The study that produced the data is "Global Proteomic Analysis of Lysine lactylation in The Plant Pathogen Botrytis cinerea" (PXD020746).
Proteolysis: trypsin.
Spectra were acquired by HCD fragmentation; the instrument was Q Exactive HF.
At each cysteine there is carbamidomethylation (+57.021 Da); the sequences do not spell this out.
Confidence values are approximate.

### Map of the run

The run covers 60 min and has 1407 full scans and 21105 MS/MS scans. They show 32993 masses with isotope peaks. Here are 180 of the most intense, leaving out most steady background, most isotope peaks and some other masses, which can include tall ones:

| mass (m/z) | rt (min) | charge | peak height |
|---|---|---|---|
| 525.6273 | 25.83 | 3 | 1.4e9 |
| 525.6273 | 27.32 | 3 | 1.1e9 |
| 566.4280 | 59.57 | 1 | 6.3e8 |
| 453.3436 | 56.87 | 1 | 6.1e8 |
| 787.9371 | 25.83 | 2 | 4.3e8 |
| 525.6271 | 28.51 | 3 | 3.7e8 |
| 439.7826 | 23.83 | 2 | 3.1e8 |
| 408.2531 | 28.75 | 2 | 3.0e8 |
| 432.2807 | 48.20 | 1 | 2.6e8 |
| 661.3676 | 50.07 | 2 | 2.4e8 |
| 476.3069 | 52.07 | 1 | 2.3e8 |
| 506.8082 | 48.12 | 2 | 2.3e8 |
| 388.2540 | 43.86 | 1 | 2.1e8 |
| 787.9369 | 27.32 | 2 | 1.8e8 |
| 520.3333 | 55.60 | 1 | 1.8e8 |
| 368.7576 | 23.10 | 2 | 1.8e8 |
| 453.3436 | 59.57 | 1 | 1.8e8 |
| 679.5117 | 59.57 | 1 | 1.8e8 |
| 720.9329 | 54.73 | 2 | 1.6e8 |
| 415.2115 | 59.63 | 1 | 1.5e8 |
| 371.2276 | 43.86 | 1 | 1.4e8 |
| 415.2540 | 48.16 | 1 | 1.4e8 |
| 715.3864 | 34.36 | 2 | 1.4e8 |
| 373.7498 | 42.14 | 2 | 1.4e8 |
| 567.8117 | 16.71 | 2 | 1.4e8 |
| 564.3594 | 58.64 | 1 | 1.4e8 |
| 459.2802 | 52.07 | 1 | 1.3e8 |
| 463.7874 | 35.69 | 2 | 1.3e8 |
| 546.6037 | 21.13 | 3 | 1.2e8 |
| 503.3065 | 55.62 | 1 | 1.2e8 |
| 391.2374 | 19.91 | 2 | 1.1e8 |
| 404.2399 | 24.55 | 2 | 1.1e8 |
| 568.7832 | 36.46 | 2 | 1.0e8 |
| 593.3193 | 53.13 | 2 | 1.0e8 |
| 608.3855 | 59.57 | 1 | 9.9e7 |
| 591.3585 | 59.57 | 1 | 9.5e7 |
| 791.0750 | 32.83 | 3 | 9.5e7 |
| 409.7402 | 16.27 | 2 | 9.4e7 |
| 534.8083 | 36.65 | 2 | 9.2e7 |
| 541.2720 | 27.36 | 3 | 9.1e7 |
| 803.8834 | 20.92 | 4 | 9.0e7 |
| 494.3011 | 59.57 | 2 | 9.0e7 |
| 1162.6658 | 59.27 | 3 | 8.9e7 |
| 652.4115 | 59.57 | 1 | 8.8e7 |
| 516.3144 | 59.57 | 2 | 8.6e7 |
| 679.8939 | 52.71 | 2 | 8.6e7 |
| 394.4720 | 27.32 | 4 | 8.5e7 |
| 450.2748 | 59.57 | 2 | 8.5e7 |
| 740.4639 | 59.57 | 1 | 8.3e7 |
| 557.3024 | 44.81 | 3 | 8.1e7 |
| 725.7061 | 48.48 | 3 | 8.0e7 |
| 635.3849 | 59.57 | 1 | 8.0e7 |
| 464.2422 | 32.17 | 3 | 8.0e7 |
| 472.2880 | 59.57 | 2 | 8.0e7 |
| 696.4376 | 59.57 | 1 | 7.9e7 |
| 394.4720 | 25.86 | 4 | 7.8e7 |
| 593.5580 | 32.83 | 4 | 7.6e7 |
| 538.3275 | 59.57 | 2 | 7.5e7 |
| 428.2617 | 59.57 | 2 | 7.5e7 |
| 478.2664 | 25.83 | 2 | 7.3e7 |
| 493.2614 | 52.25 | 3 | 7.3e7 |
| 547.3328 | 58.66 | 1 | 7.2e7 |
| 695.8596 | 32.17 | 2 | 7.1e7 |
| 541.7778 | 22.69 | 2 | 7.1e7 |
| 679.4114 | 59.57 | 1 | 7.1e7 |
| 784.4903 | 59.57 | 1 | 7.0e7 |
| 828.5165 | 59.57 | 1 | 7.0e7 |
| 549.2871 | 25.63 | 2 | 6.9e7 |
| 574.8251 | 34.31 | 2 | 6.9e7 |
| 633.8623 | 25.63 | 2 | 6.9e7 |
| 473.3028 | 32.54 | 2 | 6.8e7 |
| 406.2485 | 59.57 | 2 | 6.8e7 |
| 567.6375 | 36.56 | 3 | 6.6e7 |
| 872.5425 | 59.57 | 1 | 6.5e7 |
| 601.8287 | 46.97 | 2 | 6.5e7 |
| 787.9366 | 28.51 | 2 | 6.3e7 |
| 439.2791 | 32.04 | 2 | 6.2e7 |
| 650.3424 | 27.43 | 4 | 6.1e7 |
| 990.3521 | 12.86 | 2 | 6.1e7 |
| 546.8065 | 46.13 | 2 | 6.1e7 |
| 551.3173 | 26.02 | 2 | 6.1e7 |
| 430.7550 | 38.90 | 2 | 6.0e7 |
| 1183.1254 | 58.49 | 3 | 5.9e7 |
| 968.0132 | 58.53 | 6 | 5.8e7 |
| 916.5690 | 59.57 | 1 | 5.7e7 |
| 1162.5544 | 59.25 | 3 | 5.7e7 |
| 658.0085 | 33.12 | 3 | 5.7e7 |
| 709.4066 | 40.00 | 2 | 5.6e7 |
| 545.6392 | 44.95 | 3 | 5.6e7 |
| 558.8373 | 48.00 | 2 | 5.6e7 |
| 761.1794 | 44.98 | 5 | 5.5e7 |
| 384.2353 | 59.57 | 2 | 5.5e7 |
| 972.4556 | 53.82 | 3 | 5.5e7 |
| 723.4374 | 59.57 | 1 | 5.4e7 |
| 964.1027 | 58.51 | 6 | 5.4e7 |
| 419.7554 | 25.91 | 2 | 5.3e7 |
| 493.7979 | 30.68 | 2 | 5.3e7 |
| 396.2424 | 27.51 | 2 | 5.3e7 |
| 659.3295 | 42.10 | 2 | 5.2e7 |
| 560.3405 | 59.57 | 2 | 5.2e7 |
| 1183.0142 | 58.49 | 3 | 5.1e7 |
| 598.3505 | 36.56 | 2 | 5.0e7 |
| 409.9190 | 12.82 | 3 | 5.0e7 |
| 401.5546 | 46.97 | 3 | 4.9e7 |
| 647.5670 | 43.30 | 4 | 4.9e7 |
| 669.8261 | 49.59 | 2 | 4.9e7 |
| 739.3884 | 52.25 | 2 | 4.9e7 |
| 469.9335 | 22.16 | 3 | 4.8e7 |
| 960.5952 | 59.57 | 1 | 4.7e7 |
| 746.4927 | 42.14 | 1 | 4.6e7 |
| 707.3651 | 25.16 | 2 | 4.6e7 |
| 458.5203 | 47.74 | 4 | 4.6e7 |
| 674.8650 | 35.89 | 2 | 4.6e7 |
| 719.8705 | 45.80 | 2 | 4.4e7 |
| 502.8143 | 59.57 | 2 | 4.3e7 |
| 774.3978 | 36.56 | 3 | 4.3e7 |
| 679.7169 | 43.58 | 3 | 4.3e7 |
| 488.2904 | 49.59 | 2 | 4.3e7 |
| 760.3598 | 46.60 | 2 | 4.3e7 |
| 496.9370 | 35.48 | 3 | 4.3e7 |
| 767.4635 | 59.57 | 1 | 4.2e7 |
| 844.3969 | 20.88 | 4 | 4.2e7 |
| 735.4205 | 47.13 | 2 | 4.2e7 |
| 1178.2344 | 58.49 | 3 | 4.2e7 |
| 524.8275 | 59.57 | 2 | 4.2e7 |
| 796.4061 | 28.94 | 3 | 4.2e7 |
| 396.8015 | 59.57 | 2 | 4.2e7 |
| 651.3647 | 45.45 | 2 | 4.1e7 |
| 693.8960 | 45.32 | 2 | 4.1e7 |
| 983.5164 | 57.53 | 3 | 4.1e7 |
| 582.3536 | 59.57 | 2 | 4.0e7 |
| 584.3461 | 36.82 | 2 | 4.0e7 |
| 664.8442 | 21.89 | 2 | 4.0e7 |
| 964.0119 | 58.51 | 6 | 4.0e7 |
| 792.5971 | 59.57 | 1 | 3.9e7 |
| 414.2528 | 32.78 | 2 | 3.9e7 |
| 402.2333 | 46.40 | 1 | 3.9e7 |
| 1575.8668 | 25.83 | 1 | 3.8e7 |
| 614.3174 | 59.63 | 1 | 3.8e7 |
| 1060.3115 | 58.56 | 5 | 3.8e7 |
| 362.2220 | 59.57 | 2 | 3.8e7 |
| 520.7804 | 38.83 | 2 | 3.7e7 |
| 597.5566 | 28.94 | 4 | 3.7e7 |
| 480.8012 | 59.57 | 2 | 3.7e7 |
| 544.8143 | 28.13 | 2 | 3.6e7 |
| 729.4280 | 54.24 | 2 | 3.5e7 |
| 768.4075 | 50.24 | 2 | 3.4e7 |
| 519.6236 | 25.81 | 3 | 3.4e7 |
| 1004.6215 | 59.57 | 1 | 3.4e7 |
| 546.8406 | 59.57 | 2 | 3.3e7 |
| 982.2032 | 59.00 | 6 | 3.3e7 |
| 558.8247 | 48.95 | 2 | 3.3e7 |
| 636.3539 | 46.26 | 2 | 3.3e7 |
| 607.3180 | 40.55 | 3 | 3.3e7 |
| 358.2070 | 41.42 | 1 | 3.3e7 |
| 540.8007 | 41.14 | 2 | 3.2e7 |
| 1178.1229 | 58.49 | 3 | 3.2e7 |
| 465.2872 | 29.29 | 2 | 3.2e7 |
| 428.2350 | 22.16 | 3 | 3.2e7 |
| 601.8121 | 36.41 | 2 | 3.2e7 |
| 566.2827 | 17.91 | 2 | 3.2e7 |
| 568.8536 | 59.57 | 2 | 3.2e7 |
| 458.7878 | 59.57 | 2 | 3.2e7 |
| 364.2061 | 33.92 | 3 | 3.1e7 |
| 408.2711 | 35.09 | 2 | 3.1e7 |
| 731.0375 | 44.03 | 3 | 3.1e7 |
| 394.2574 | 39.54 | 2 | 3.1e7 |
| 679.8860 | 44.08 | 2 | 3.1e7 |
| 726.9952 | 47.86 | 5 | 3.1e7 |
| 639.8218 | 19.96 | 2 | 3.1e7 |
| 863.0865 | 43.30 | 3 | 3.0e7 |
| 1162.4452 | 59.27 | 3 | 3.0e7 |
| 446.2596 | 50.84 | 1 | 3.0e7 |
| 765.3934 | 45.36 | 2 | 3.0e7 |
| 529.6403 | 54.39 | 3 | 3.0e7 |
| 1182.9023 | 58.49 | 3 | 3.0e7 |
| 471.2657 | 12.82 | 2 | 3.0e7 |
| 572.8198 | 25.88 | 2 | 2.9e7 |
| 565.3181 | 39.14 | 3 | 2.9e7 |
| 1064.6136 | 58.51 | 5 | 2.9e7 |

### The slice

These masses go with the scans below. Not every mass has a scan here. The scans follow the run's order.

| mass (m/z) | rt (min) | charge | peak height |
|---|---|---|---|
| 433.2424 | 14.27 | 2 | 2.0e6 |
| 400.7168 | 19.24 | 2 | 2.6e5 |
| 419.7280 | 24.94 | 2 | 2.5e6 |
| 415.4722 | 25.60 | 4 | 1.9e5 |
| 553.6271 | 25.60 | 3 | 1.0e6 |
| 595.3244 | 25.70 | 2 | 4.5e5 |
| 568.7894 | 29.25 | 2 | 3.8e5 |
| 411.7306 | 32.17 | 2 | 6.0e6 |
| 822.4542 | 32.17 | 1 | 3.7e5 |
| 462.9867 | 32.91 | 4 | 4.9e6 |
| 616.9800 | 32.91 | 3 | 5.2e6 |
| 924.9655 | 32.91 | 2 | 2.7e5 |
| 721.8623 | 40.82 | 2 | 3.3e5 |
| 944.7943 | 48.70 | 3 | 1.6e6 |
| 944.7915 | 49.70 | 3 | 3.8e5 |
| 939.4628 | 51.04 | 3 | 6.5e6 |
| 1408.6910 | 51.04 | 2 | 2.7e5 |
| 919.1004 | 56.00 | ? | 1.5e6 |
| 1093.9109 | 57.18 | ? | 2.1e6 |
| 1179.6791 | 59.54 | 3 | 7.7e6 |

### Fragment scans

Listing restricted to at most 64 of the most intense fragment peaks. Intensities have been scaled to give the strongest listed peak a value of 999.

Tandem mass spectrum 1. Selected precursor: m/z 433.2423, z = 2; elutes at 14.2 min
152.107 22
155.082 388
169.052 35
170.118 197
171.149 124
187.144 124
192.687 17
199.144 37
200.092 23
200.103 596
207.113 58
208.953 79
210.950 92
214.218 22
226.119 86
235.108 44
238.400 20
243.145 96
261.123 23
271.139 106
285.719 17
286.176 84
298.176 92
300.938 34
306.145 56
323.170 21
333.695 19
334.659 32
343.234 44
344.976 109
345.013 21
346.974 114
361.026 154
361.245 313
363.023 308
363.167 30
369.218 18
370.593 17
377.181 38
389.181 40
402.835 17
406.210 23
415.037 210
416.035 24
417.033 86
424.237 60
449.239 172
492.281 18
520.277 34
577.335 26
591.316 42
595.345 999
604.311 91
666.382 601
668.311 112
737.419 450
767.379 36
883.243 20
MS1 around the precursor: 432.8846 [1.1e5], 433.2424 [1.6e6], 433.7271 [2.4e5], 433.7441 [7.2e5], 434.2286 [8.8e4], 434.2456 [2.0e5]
Best candidate: GAAAYAK(+86.04)K
Conf.: 50%
Could also be: GAAAYAKK(+86.04) (prob. 40%)
Too few site-determining ions to place the modification firmly.
Fragment assignments under the best match: 595.345 is y(4), 666.382 is y(5), 200.103 is b(3), 737.419 is y(6), 361.245 is y(2), 449.239 is int. YAK(+86.04), 271.139 is b(4), 243.145 is a(4), 298.176 is y(4)^2+, 286.176 is int. AK(+86.04), 424.237 is precursor-18^2+, 207.113 is int. AY-28, 306.145 is int. AAY, 343.234 is y(2)-18, 235.108 is int. AY, 377.181 is int. AAAY, 520.277 is int. AYAK(+86.04), 577.335 is y(4)-18, 333.695 is y(5)^2+

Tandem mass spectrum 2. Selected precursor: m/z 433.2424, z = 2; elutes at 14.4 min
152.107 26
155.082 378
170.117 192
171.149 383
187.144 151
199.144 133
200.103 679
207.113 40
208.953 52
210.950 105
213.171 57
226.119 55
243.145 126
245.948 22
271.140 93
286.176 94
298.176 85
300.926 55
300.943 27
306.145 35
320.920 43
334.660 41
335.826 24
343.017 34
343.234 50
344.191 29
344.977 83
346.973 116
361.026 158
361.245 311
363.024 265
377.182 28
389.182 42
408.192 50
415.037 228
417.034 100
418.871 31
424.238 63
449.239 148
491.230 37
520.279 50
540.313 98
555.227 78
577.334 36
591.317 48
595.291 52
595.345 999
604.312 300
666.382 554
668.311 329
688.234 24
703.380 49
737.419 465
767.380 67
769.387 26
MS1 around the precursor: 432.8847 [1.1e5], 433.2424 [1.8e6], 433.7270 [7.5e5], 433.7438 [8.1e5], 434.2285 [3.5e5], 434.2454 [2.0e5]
Best candidate: GAAAYAK(+86.04)K
Conf.: 70%
Could also be: GAAAYAKK(+86.04) (prob. 20%)
Too few site-determining ions to place the modification firmly.
Fragment assignments under the best match: 595.345 is y(4), 200.103 is b(3), 666.382 is y(5), 737.419 is y(6), 361.245 is y(2), 449.239 is int. YAK(+86.04), 243.145 is a(4), 286.176 is int. AK(+86.04), 271.140 is b(4), 298.176 is y(4)^2+, 424.238 is precursor-18^2+, 520.279 is int. AYAK(+86.04), 343.234 is y(2)-18, 577.334 is y(4)-18, 306.145 is int. AAY, 377.182 is int. AAAY

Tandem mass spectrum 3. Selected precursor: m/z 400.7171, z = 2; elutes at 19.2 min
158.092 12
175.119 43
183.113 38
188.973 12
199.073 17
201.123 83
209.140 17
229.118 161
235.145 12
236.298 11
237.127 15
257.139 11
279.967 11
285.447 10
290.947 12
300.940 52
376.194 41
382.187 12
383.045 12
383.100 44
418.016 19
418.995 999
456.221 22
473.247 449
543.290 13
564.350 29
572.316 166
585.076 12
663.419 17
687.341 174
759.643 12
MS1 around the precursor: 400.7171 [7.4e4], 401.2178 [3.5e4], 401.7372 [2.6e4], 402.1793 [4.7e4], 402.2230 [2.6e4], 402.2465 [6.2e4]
Best candidate: IDVPNSR
Conf.: 98%
Fragment assignments: 473.247 is y(4), 687.341 is y(6), 572.316 is y(5), 229.118 is b(2), 201.123 is a(2), 175.119 is y(1), 376.194 is y(3), 456.221 is y(4)-17, 237.127 is y(4)^2+, 158.092 is y(1)-17

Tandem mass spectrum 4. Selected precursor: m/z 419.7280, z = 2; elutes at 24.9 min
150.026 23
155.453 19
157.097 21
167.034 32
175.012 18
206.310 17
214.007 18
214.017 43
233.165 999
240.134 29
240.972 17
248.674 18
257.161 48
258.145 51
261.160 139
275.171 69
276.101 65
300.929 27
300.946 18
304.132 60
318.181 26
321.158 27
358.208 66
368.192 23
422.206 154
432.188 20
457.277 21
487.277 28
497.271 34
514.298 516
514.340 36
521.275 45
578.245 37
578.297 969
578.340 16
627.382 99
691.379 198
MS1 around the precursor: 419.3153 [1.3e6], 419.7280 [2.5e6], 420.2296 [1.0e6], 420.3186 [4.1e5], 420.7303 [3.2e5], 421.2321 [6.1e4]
Best candidate: FLGVM(+15.99)QK
Conf.: 90%
Fragment assignments: 233.165 is a(2), 578.297 is y(5), 514.298 is y(5)-64, 691.379 is y(6), 422.206 is y(3), 261.160 is b(2), 627.382 is y(6)-64, 275.171 is y(2), 358.208 is y(3)-64, 276.101 is int. M(+15.99)Q, 304.132 is int. GVM(+15.99), 258.145 is y(2)-17, 257.161 is y(2)-18, 521.275 is y(4), 318.181 is b(3), 457.277 is y(4)-64, 157.097 is int. GV, 432.188 is int. GVM(+15.99)Q

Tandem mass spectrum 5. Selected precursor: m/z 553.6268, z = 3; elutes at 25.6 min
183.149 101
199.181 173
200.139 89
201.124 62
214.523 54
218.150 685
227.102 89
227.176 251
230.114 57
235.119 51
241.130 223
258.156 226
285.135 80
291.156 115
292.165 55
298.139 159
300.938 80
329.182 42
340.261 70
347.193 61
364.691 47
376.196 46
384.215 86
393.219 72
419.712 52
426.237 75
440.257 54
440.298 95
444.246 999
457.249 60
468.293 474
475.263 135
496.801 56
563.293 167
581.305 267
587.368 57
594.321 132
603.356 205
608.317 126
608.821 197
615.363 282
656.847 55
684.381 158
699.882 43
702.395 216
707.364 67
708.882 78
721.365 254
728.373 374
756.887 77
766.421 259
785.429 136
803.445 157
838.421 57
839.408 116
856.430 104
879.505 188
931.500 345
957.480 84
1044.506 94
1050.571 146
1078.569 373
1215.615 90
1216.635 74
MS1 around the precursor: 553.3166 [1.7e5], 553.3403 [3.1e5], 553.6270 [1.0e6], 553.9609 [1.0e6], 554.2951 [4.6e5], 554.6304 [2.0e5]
Best candidate: TRPIFSTQFHPEAK
Conf.: 99%
Fragment assignments: 444.246 is y(4), 218.150 is y(2), 468.293 is b(4), 728.373 is y(6), 1078.569 is b(9), 931.500 is b(8), 615.363 is b(5), 581.305 is y(5), 721.365 is b(12)^2+, 258.156 is b(2), 241.130 is b(2)-17, 702.395 is b(6), 563.293 is y(5)-18, 298.139 is int. PEA, 684.381 is b(6)-18, 803.445 is b(7), 1050.571 is a(9), 785.429 is b(7)-18, 608.317 is b(10)^2+, 839.408 is y(7)-17, 291.156 is y(5)^2+, 856.430 is y(7), 440.298 is a(4), 1044.506 is y(9), 227.102 is int. PE, 200.139 is y(2)-18, 957.480 is y(8), 285.135 is int. FH, 756.887 is b(13)^2+, 426.237 is y(4)-18, 393.219 is b(7)-18^2+, 201.124 is y(2)-17, 347.193 is y(3), 457.249 is b(8)-18^2+, 230.114 is int. TQ, 838.421 is y(7)-18, 587.368 is a(5), 656.847 is b(11)^2+, 419.712 is y(7)-18^2+, 235.119 is int. HP, 364.691 is y(6)^2+, 329.182 is y(3)-18

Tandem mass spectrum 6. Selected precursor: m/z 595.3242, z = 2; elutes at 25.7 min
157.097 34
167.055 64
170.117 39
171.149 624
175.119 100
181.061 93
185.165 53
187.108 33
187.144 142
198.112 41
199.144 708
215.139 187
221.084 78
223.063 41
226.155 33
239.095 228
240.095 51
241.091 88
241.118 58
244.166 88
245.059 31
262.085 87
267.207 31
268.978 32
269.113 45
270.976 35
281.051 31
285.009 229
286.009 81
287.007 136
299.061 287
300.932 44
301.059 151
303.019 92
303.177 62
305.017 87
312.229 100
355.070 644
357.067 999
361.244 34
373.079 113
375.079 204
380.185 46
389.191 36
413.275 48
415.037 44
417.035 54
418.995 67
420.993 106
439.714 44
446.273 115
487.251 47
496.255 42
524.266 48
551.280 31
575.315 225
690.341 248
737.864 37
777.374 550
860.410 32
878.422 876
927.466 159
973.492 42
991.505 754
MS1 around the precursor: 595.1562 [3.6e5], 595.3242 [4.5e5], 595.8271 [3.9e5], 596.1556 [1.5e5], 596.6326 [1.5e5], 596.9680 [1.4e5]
Best candidate: VVITSDEGK(+86.04)R
Conf.: 85%
Could also be: something unlisted (prob. 15%)
Fragment assignments: 878.422 is y(7), 991.505 is y(8), 199.144 is b(2), 171.149 is a(2), 777.374 is y(6), 690.341 is y(5), 575.315 is y(4), 215.139 is int. IT, 187.144 is int. IT-28, 446.273 is y(3), 312.229 is b(3), 175.119 is y(1), 413.275 is b(4), 487.251 is y(8)-18^2+, 380.185 is y(6)-18^2+, 439.714 is y(7)^2+, 496.255 is y(8)^2+, 973.492 is y(8)-18, 389.191 is y(6)^2+, 860.410 is y(7)-18

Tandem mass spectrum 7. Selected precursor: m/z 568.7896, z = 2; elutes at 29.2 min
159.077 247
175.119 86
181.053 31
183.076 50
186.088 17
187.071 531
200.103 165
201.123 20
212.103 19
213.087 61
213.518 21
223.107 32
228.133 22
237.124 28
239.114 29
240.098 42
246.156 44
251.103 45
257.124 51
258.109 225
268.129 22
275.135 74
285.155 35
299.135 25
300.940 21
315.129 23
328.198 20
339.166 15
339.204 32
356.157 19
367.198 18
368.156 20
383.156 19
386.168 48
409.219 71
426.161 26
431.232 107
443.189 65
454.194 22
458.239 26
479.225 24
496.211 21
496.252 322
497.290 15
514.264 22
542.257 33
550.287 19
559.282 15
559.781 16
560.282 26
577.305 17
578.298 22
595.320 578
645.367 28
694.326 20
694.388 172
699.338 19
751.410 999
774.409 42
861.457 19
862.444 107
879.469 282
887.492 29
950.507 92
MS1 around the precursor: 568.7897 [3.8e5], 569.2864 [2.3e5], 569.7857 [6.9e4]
Best candidate: DAAQGVVSYAR
Conf.: 99%
Fragment assignments: 751.410 is y(7), 595.320 is y(5), 187.071 is b(2), 496.252 is y(4), 879.469 is y(8), 159.077 is a(2), 258.109 is b(3), 694.388 is y(6), 200.103 is int. AQ, 431.232 is y(8)-18^2+, 862.444 is y(8)-17, 950.507 is y(9), 175.119 is y(1), 409.219 is y(3), 443.189 is b(5), 257.124 is int. AQG, 386.168 is b(4), 251.103 is int. SY, 246.156 is y(2), 240.098 is b(3)-18, 285.155 is int. QGV, 542.257 is b(6), 223.107 is int. SY-28, 426.161 is b(5)-17, 479.225 is y(4)-17, 578.298 is y(5)-17, 514.264 is a(6), 368.156 is b(4)-18, 861.457 is y(8)-18, 577.305 is y(5)-18, 186.088 is int. QG, 559.781 is precursor-18^2+

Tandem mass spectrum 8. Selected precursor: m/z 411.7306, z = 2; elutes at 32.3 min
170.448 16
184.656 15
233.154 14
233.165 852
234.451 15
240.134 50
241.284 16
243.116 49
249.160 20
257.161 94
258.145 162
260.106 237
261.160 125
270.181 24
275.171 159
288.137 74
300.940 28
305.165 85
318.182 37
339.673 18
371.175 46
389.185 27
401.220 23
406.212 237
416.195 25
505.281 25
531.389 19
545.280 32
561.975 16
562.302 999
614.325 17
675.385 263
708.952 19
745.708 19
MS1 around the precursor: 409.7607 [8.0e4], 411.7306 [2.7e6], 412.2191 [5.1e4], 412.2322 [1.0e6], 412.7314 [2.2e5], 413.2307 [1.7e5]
Against scan 4, the neutral mass is about 15.99 Da lighter. The peaks in common include that scan's b(2), b(3) and y(2). Shifted by that mass: that scan's y(3) to 406.212, y(4) to 505.281, y(5) to 562.302, y(6) to 675.385.
Best candidate: FLGVMQK
Conf.: 95%
Fragment assignments: 562.302 is y(5), 233.165 is a(2), 675.385 is y(6), 406.212 is y(3), 260.106 is int. MQ, 258.145 is y(2)-17, 275.171 is y(2), 261.160 is b(2), 257.161 is y(2)-18, 288.137 is int. GVM, 318.182 is b(3), 545.280 is y(5)-17, 389.185 is y(3)-17, 416.195 is int. GVMQ, 505.281 is y(4), 270.181 is int. LGV, 401.220 is int. LGVM

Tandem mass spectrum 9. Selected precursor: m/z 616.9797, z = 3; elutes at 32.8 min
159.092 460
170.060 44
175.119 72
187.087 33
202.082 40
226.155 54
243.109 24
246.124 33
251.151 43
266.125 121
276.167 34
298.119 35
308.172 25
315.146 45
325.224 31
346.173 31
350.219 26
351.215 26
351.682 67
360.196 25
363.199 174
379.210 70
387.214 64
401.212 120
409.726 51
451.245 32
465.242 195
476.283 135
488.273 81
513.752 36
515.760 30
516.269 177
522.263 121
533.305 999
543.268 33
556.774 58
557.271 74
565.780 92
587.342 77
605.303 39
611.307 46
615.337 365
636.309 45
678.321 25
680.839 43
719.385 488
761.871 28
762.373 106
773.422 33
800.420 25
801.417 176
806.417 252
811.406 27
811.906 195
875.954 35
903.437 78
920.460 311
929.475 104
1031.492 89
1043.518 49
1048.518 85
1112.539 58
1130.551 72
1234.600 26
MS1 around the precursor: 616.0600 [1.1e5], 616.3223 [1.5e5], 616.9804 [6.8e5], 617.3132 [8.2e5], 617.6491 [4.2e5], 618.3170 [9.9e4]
Best candidate: AGHLHVWQNSWGLSTR
Conf.: 99%
Fragment assignments: 533.305 is y(5), 719.385 is y(6), 159.092 is W immonium, 615.337 is b(6), 920.460 is y(8), 806.417 is y(7), 465.242 is b(8)^2+, 516.269 is b(5), 801.417 is b(7), 363.199 is y(3), 476.283 is y(4), 522.263 is b(9)^2+, 266.125 is b(3), 401.212 is b(7)^2+, 929.475 is b(8), 565.780 is b(10)^2+, 1031.492 is y(9)-17, 1048.518 is y(9), 488.273 is a(5), 903.437 is y(8)-17, 587.342 is a(6), 557.271 is b(10)-17^2+, 175.119 is y(1), 1130.551 is b(10), 379.210 is b(4), 351.682 is y(6)-17^2+, 556.774 is b(10)-18^2+, 1112.539 is b(10)-18, 1043.518 is b(9), 611.307 is precursor-17^3+, 315.146 is int. WQ, 251.151 is int. HL, 202.082 is int. NS, 513.752 is b(9)-17^2+, 276.167 is y(2), 773.422 is a(7), 346.173 is y(3)-17, 515.760 is y(9)-18^2+, 350.219 is int. LHV, 351.215 is a(4), 1234.600 is y(10), 308.172 is b(6)^2+, 360.196 is y(6)^2+, 678.321 is b(12)-18^2+, 243.109 is int. QN

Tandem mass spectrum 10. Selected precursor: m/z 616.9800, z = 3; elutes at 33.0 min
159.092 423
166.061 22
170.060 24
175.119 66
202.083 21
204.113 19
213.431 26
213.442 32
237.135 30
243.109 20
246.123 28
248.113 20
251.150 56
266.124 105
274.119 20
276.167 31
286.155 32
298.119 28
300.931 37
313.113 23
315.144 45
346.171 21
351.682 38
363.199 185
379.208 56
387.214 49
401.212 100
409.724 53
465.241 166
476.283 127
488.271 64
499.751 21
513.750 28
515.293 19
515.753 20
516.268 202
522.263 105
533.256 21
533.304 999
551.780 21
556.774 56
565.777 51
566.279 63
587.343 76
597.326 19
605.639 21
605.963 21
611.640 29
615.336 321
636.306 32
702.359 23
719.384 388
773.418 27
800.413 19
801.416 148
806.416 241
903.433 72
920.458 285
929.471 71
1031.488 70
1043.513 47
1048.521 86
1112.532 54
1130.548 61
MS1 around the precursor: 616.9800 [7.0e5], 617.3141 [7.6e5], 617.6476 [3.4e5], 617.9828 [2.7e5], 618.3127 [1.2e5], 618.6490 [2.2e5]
Same precursor as scan 9 and at about the same time. Shared peaks include that scan's y(2), y(3), y(4), y(5), y(6), y(7), y(8) and y(9).
Best candidate: AGHLHVWQNSWGLSTR
Conf.: 99%
Fragment assignments: 533.304 is y(5), 159.092 is W immonium, 719.384 is y(6), 615.336 is b(6), 920.458 is y(8), 806.416 is y(7), 516.268 is b(5), 363.199 is y(3), 465.241 is b(8)^2+, 801.416 is b(7), 476.283 is y(4), 266.124 is b(3), 522.263 is b(9)^2+, 401.212 is b(7)^2+, 1048.521 is y(9), 587.343 is a(6), 903.433 is y(8)-17, 929.471 is b(8), 1031.488 is y(9)-17, 175.119 is y(1), 488.271 is a(5), 566.279 is b(10)^2+ isotope, 1130.548 is b(10), 379.208 is b(4), 251.150 is int. HL, 556.774 is b(10)-18^2+, 1112.532 is b(10)-18, 565.777 is b(10)^2+, 1043.513 is b(9), 315.144 is int. WQ, 351.682 is y(6)-17^2+, 286.155 is int. VW, 276.167 is y(2), 237.135 is int. HV, 513.750 is b(9)-17^2+, 246.123 is int. SW-28, 773.418 is a(7), 702.359 is y(6)-17, 202.083 is int. NS, 346.171 is y(3)-17, 243.109 is int. QN, 515.753 is y(9)-18^2+, 248.113 is b(3)-18, 274.119 is int. SW, 597.326 is b(6)-18, 515.293 is y(5)-18

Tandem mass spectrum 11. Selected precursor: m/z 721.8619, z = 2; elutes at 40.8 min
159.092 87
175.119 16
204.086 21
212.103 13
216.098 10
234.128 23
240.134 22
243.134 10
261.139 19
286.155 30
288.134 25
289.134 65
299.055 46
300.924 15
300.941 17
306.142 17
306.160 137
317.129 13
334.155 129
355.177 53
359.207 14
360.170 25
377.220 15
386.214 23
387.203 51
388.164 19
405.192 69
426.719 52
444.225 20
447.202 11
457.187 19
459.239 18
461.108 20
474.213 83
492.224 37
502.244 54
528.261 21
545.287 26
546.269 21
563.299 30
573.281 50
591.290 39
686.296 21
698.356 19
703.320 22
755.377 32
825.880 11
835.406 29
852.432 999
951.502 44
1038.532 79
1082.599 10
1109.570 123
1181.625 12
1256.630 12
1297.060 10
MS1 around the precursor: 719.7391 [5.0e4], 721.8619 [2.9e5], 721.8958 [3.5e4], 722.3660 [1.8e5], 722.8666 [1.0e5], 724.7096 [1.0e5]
Best candidate: WFASVPGPTNPNR
Conf.: 99%
Fragment assignments: 852.432 is y(8), 306.160 is a(2), 334.155 is b(2), 1109.570 is y(11), 159.092 is W immonium, 474.213 is b(4)-18, 1038.532 is y(10), 405.192 is b(3), 426.719 is y(8)^2+, 573.281 is b(5)-18, 951.502 is y(9), 591.290 is b(5), 492.224 is b(4), 755.377 is y(7), 563.299 is a(5), 835.406 is y(8)-17, 288.134 is int. FAS-18, 386.214 is y(3), 698.356 is y(6), 306.142 is int. FAS, 175.119 is y(1), 212.103 is int. NP, 1256.630 is y(12), 216.098 is int. TN

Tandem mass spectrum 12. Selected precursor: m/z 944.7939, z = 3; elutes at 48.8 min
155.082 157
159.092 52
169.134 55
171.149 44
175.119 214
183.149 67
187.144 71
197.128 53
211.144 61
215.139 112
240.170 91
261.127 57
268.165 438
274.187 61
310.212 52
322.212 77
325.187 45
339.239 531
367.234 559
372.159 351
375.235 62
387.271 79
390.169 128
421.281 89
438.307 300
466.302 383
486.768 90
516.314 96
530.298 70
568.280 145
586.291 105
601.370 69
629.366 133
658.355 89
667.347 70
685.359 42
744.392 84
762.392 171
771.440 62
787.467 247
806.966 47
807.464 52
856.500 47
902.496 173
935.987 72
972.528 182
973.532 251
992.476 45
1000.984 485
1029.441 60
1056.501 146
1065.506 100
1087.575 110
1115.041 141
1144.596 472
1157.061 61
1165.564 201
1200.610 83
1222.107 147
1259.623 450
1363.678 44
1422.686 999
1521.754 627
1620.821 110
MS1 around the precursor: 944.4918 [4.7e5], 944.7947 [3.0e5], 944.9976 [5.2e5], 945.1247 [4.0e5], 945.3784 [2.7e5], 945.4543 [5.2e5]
Best candidate: EIM(+15.99)LTVEPGTHGSTYGGNPLGCAVSIR
Conf.: 90%
Fragment assignments: 1000.984 is y(20)^2+, 268.165 is int. PLG, 372.159 is b(3)-18, 175.119 is y(1), 1165.564 is y(23)^2+, 972.528 is y(9), 762.392 is y(7), 1222.107 is y(24)^2+, 1056.501 is y(21)-18^2+, 1115.041 is y(22)^2+, 390.169 is b(3), 215.139 is a(2), 586.291 is b(5)-18, 1065.506 is y(21)^2+, 486.768 is y(9)^2+, 1200.610 is y(12), 375.235 is y(3), 992.476 is y(20)-17^2+, 325.187 is int. NPL, 1363.678 is y(13), 685.359 is b(6)-18

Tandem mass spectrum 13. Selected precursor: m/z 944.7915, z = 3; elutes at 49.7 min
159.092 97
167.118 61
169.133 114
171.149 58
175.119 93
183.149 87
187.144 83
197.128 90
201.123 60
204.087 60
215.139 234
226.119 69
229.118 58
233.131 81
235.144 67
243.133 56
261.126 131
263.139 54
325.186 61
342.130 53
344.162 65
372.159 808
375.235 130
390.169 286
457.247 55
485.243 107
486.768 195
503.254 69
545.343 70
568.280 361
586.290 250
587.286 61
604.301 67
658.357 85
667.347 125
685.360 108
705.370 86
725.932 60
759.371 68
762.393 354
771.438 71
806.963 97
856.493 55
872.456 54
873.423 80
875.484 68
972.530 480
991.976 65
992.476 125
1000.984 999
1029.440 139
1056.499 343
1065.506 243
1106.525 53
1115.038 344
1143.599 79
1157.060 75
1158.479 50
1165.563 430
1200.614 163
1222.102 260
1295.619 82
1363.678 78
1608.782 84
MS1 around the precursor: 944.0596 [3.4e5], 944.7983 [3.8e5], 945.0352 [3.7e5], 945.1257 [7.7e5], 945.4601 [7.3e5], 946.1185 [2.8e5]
The same precursor as scan 12. The peaks in common include that scan's y(9)^2+, y(12), y(13), y(20)^2+, y(21)^2+, y(22)^2+, y(23)^2+ and y(24)^2+.
Best candidate: EIM(+15.99)LTVEPGTHGSTYGGNPLGCAVSIR
Conf.: 99%
Fragment assignments: 1000.984 is y(20)^2+, 372.159 is b(3)-18, 972.530 is y(9), 1165.563 is y(23)^2+, 762.393 is y(7), 1115.038 is y(22)^2+, 1056.499 is y(21)-18^2+, 390.169 is b(3), 1222.102 is y(24)^2+, 586.290 is b(5)-18, 1065.506 is y(21)^2+, 215.139 is a(2), 486.768 is y(9)^2+, 1200.614 is y(12), 261.126 is int. IM(+15.99), 375.235 is y(3), 992.476 is y(20)-17^2+, 685.360 is b(6)-18, 485.243 is b(4)-18, 175.119 is y(1), 705.370 is y(6), 1608.782 is y(16), 1295.619 is y(25)^2+, 233.131 is int. IM(+15.99)-28, 873.423 is y(17)^2+, 1143.599 is y(11), 1363.678 is y(13), 1157.060 is y(23)-17^2+, 545.343 is y(5), 503.254 is b(4), 875.484 is y(8), 604.301 is b(5), 991.976 is y(20)-18^2+, 325.186 is int. NPL, 201.123 is int. TV, 229.118 is int. VE, 243.133 is b(2), 1106.525 is y(22)-17^2+

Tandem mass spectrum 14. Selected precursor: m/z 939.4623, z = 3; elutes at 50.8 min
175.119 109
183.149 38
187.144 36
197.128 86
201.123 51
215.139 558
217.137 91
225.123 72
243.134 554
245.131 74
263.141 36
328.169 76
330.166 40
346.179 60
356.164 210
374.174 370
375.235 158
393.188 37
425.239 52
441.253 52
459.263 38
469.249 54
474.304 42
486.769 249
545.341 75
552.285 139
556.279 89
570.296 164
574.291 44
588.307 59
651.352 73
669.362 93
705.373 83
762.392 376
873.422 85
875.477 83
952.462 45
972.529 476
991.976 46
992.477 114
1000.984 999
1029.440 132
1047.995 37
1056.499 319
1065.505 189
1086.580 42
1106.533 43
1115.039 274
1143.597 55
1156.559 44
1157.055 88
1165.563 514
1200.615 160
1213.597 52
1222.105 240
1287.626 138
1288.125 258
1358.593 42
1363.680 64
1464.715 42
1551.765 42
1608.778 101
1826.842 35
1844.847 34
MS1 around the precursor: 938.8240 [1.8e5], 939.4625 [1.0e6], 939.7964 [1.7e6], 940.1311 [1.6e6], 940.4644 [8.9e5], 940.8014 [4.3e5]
Relative to scan 13, this peptide measures about 15.99 Da lighter. Recurring here: scan 13's y(13), y(16), y(17)^2+, y(20)^2+, y(21)^2+, y(22)^2+, y(23)^2+ and y(24)^2+. Moved by the same mass, divided by the ion's charge: scan 13's b(3) to 374.174, b(5) to 588.307, y(25)^2+ to 1287.626.
Best candidate: EIMLTVEPGTHGSTYGGNPLGCAVSIR
Conf.: 99%
Fragment assignments: 1000.984 is y(20)^2+, 215.139 is a(2), 243.134 is b(2), 1165.563 is y(23)^2+, 972.529 is y(9), 762.392 is y(7), 374.174 is b(3), 1056.499 is b(21)^2+, 1115.039 is y(22)^2+, 1288.125 is y(25)^2+ isotope, 486.769 is y(9)^2+, 1222.105 is y(24)^2+, 356.164 is b(3)-18, 1065.505 is y(21)^2+, 570.296 is b(5)-18, 1200.615 is y(12), 375.235 is y(3), 1287.626 is y(25)^2+, 992.477 is y(20)-17^2+, 175.119 is y(1), 1608.778 is y(16), 669.362 is b(6)-18, 217.137 is int. IM-28, 1157.055 is y(23)-17^2+, 873.422 is y(17)^2+, 875.477 is y(8), 705.373 is y(6), 545.341 is y(5), 245.131 is int. IM, 225.123 is b(2)-18, 1363.680 is y(13), 346.179 is a(3), 588.307 is b(5), 1143.597 is y(11), 469.249 is b(4)-18, 1213.597 is y(24)-17^2+, 201.123 is int. TV, 991.976 is y(20)-18^2+, 952.462 is y(19)^2+, 1156.559 is y(23)-18^2+, 1106.533 is y(22)-17^2+, 474.304 is y(4), 1551.765 is y(15), 1464.715 is y(14), 1086.580 is y(10), 330.166 is int. TVE, 459.263 is int. IMLT, 393.188 is int. PGTH, 1047.995 is b(21)-17^2+, 1826.842 is b(18)-18, 1844.847 is b(18)

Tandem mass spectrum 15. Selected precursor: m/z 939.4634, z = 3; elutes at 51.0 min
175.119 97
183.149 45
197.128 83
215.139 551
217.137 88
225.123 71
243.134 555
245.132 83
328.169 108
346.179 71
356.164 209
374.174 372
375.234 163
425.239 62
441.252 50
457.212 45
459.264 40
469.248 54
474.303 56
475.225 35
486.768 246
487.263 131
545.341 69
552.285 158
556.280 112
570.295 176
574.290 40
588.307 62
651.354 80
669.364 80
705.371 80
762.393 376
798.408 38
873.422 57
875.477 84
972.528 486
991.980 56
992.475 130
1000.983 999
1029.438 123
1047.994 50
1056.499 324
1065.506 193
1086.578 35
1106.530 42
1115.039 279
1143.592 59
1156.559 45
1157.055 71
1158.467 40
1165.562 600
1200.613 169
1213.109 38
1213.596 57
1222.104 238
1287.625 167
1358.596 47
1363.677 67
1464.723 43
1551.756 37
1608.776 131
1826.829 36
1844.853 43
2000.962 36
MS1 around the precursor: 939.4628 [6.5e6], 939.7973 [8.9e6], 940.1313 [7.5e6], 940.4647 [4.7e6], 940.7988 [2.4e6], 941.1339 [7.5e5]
Same precursor as scan 14 and at about the same time. Shared peaks include that scan's y(16), y(17)^2+, y(20)^2+, y(21)^2+, y(22)^2+, y(23)^2+, y(24)^2+ and y(25)^2+.
Best candidate: EIMLTVEPGTHGSTYGGNPLGCAVSIR
Conf.: 99%
Fragment assignments: 1000.983 is y(20)^2+, 1165.562 is y(23)^2+, 243.134 is b(2), 215.139 is a(2), 972.528 is y(9), 762.393 is y(7), 374.174 is b(3), 1056.499 is b(21)^2+, 1115.039 is y(22)^2+, 486.768 is y(9)^2+, 1222.104 is y(24)^2+, 356.164 is b(3)-18, 1065.506 is y(21)^2+, 570.295 is b(5)-18, 1200.613 is y(12), 1287.625 is y(25)^2+, 375.234 is y(3), 1608.776 is y(16), 487.263 is b(4), 992.475 is y(20)-17^2+, 175.119 is y(1), 217.137 is int. IM-28, 875.477 is y(8), 245.132 is int. IM, 705.371 is y(6), 669.364 is b(6)-18, 1157.055 is y(23)-17^2+, 225.123 is b(2)-18, 346.179 is a(3), 545.341 is y(5), 1363.677 is y(13), 588.307 is b(5), 1143.592 is y(11), 1213.596 is y(24)-17^2+, 873.422 is y(17)^2+, 991.980 is y(20)-18^2+, 474.303 is y(4), 469.248 is b(4)-18, 1047.994 is b(21)-17^2+, 1156.559 is y(23)-18^2+, 1464.723 is y(14), 1844.853 is b(18), 1106.530 is y(22)-17^2+, 459.264 is a(4), 1213.109 is y(24)-18^2+, 798.408 is b(7)-18, 1551.756 is y(15), 1826.829 is b(18)-18, 2000.962 is y(20), 1086.578 is y(10)

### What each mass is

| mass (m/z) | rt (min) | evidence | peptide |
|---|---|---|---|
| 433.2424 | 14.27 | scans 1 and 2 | GAAAYAK(+86.04)K (site uncertain) |
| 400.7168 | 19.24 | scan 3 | IDVPNSR |
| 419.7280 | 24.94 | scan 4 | FLGVM(+15.99)QK |
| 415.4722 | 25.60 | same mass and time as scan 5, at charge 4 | TRPIFSTQFHPEAK |
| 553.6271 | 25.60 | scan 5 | TRPIFSTQFHPEAK |
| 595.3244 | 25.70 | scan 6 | VVITSDEGK(+86.04)R |
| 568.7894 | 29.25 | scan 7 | DAAQGVVSYAR |
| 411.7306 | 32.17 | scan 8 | FLGVMQK |
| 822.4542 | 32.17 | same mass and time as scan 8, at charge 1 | FLGVMQK |
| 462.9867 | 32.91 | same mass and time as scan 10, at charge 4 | AGHLHVWQNSWGLSTR |
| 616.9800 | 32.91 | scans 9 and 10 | AGHLHVWQNSWGLSTR |
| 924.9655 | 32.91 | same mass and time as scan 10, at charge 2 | AGHLHVWQNSWGLSTR |
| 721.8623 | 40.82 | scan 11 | WFASVPGPTNPNR |
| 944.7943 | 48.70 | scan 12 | EIM(+15.99)LTVEPGTHGSTYGGNPLGCAVSIR |
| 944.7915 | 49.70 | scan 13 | EIM(+15.99)LTVEPGTHGSTYGGNPLGCAVSIR |
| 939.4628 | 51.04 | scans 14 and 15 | EIMLTVEPGTHGSTYGGNPLGCAVSIR |
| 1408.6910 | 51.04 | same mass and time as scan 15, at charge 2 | EIMLTVEPGTHGSTYGGNPLGCAVSIR |
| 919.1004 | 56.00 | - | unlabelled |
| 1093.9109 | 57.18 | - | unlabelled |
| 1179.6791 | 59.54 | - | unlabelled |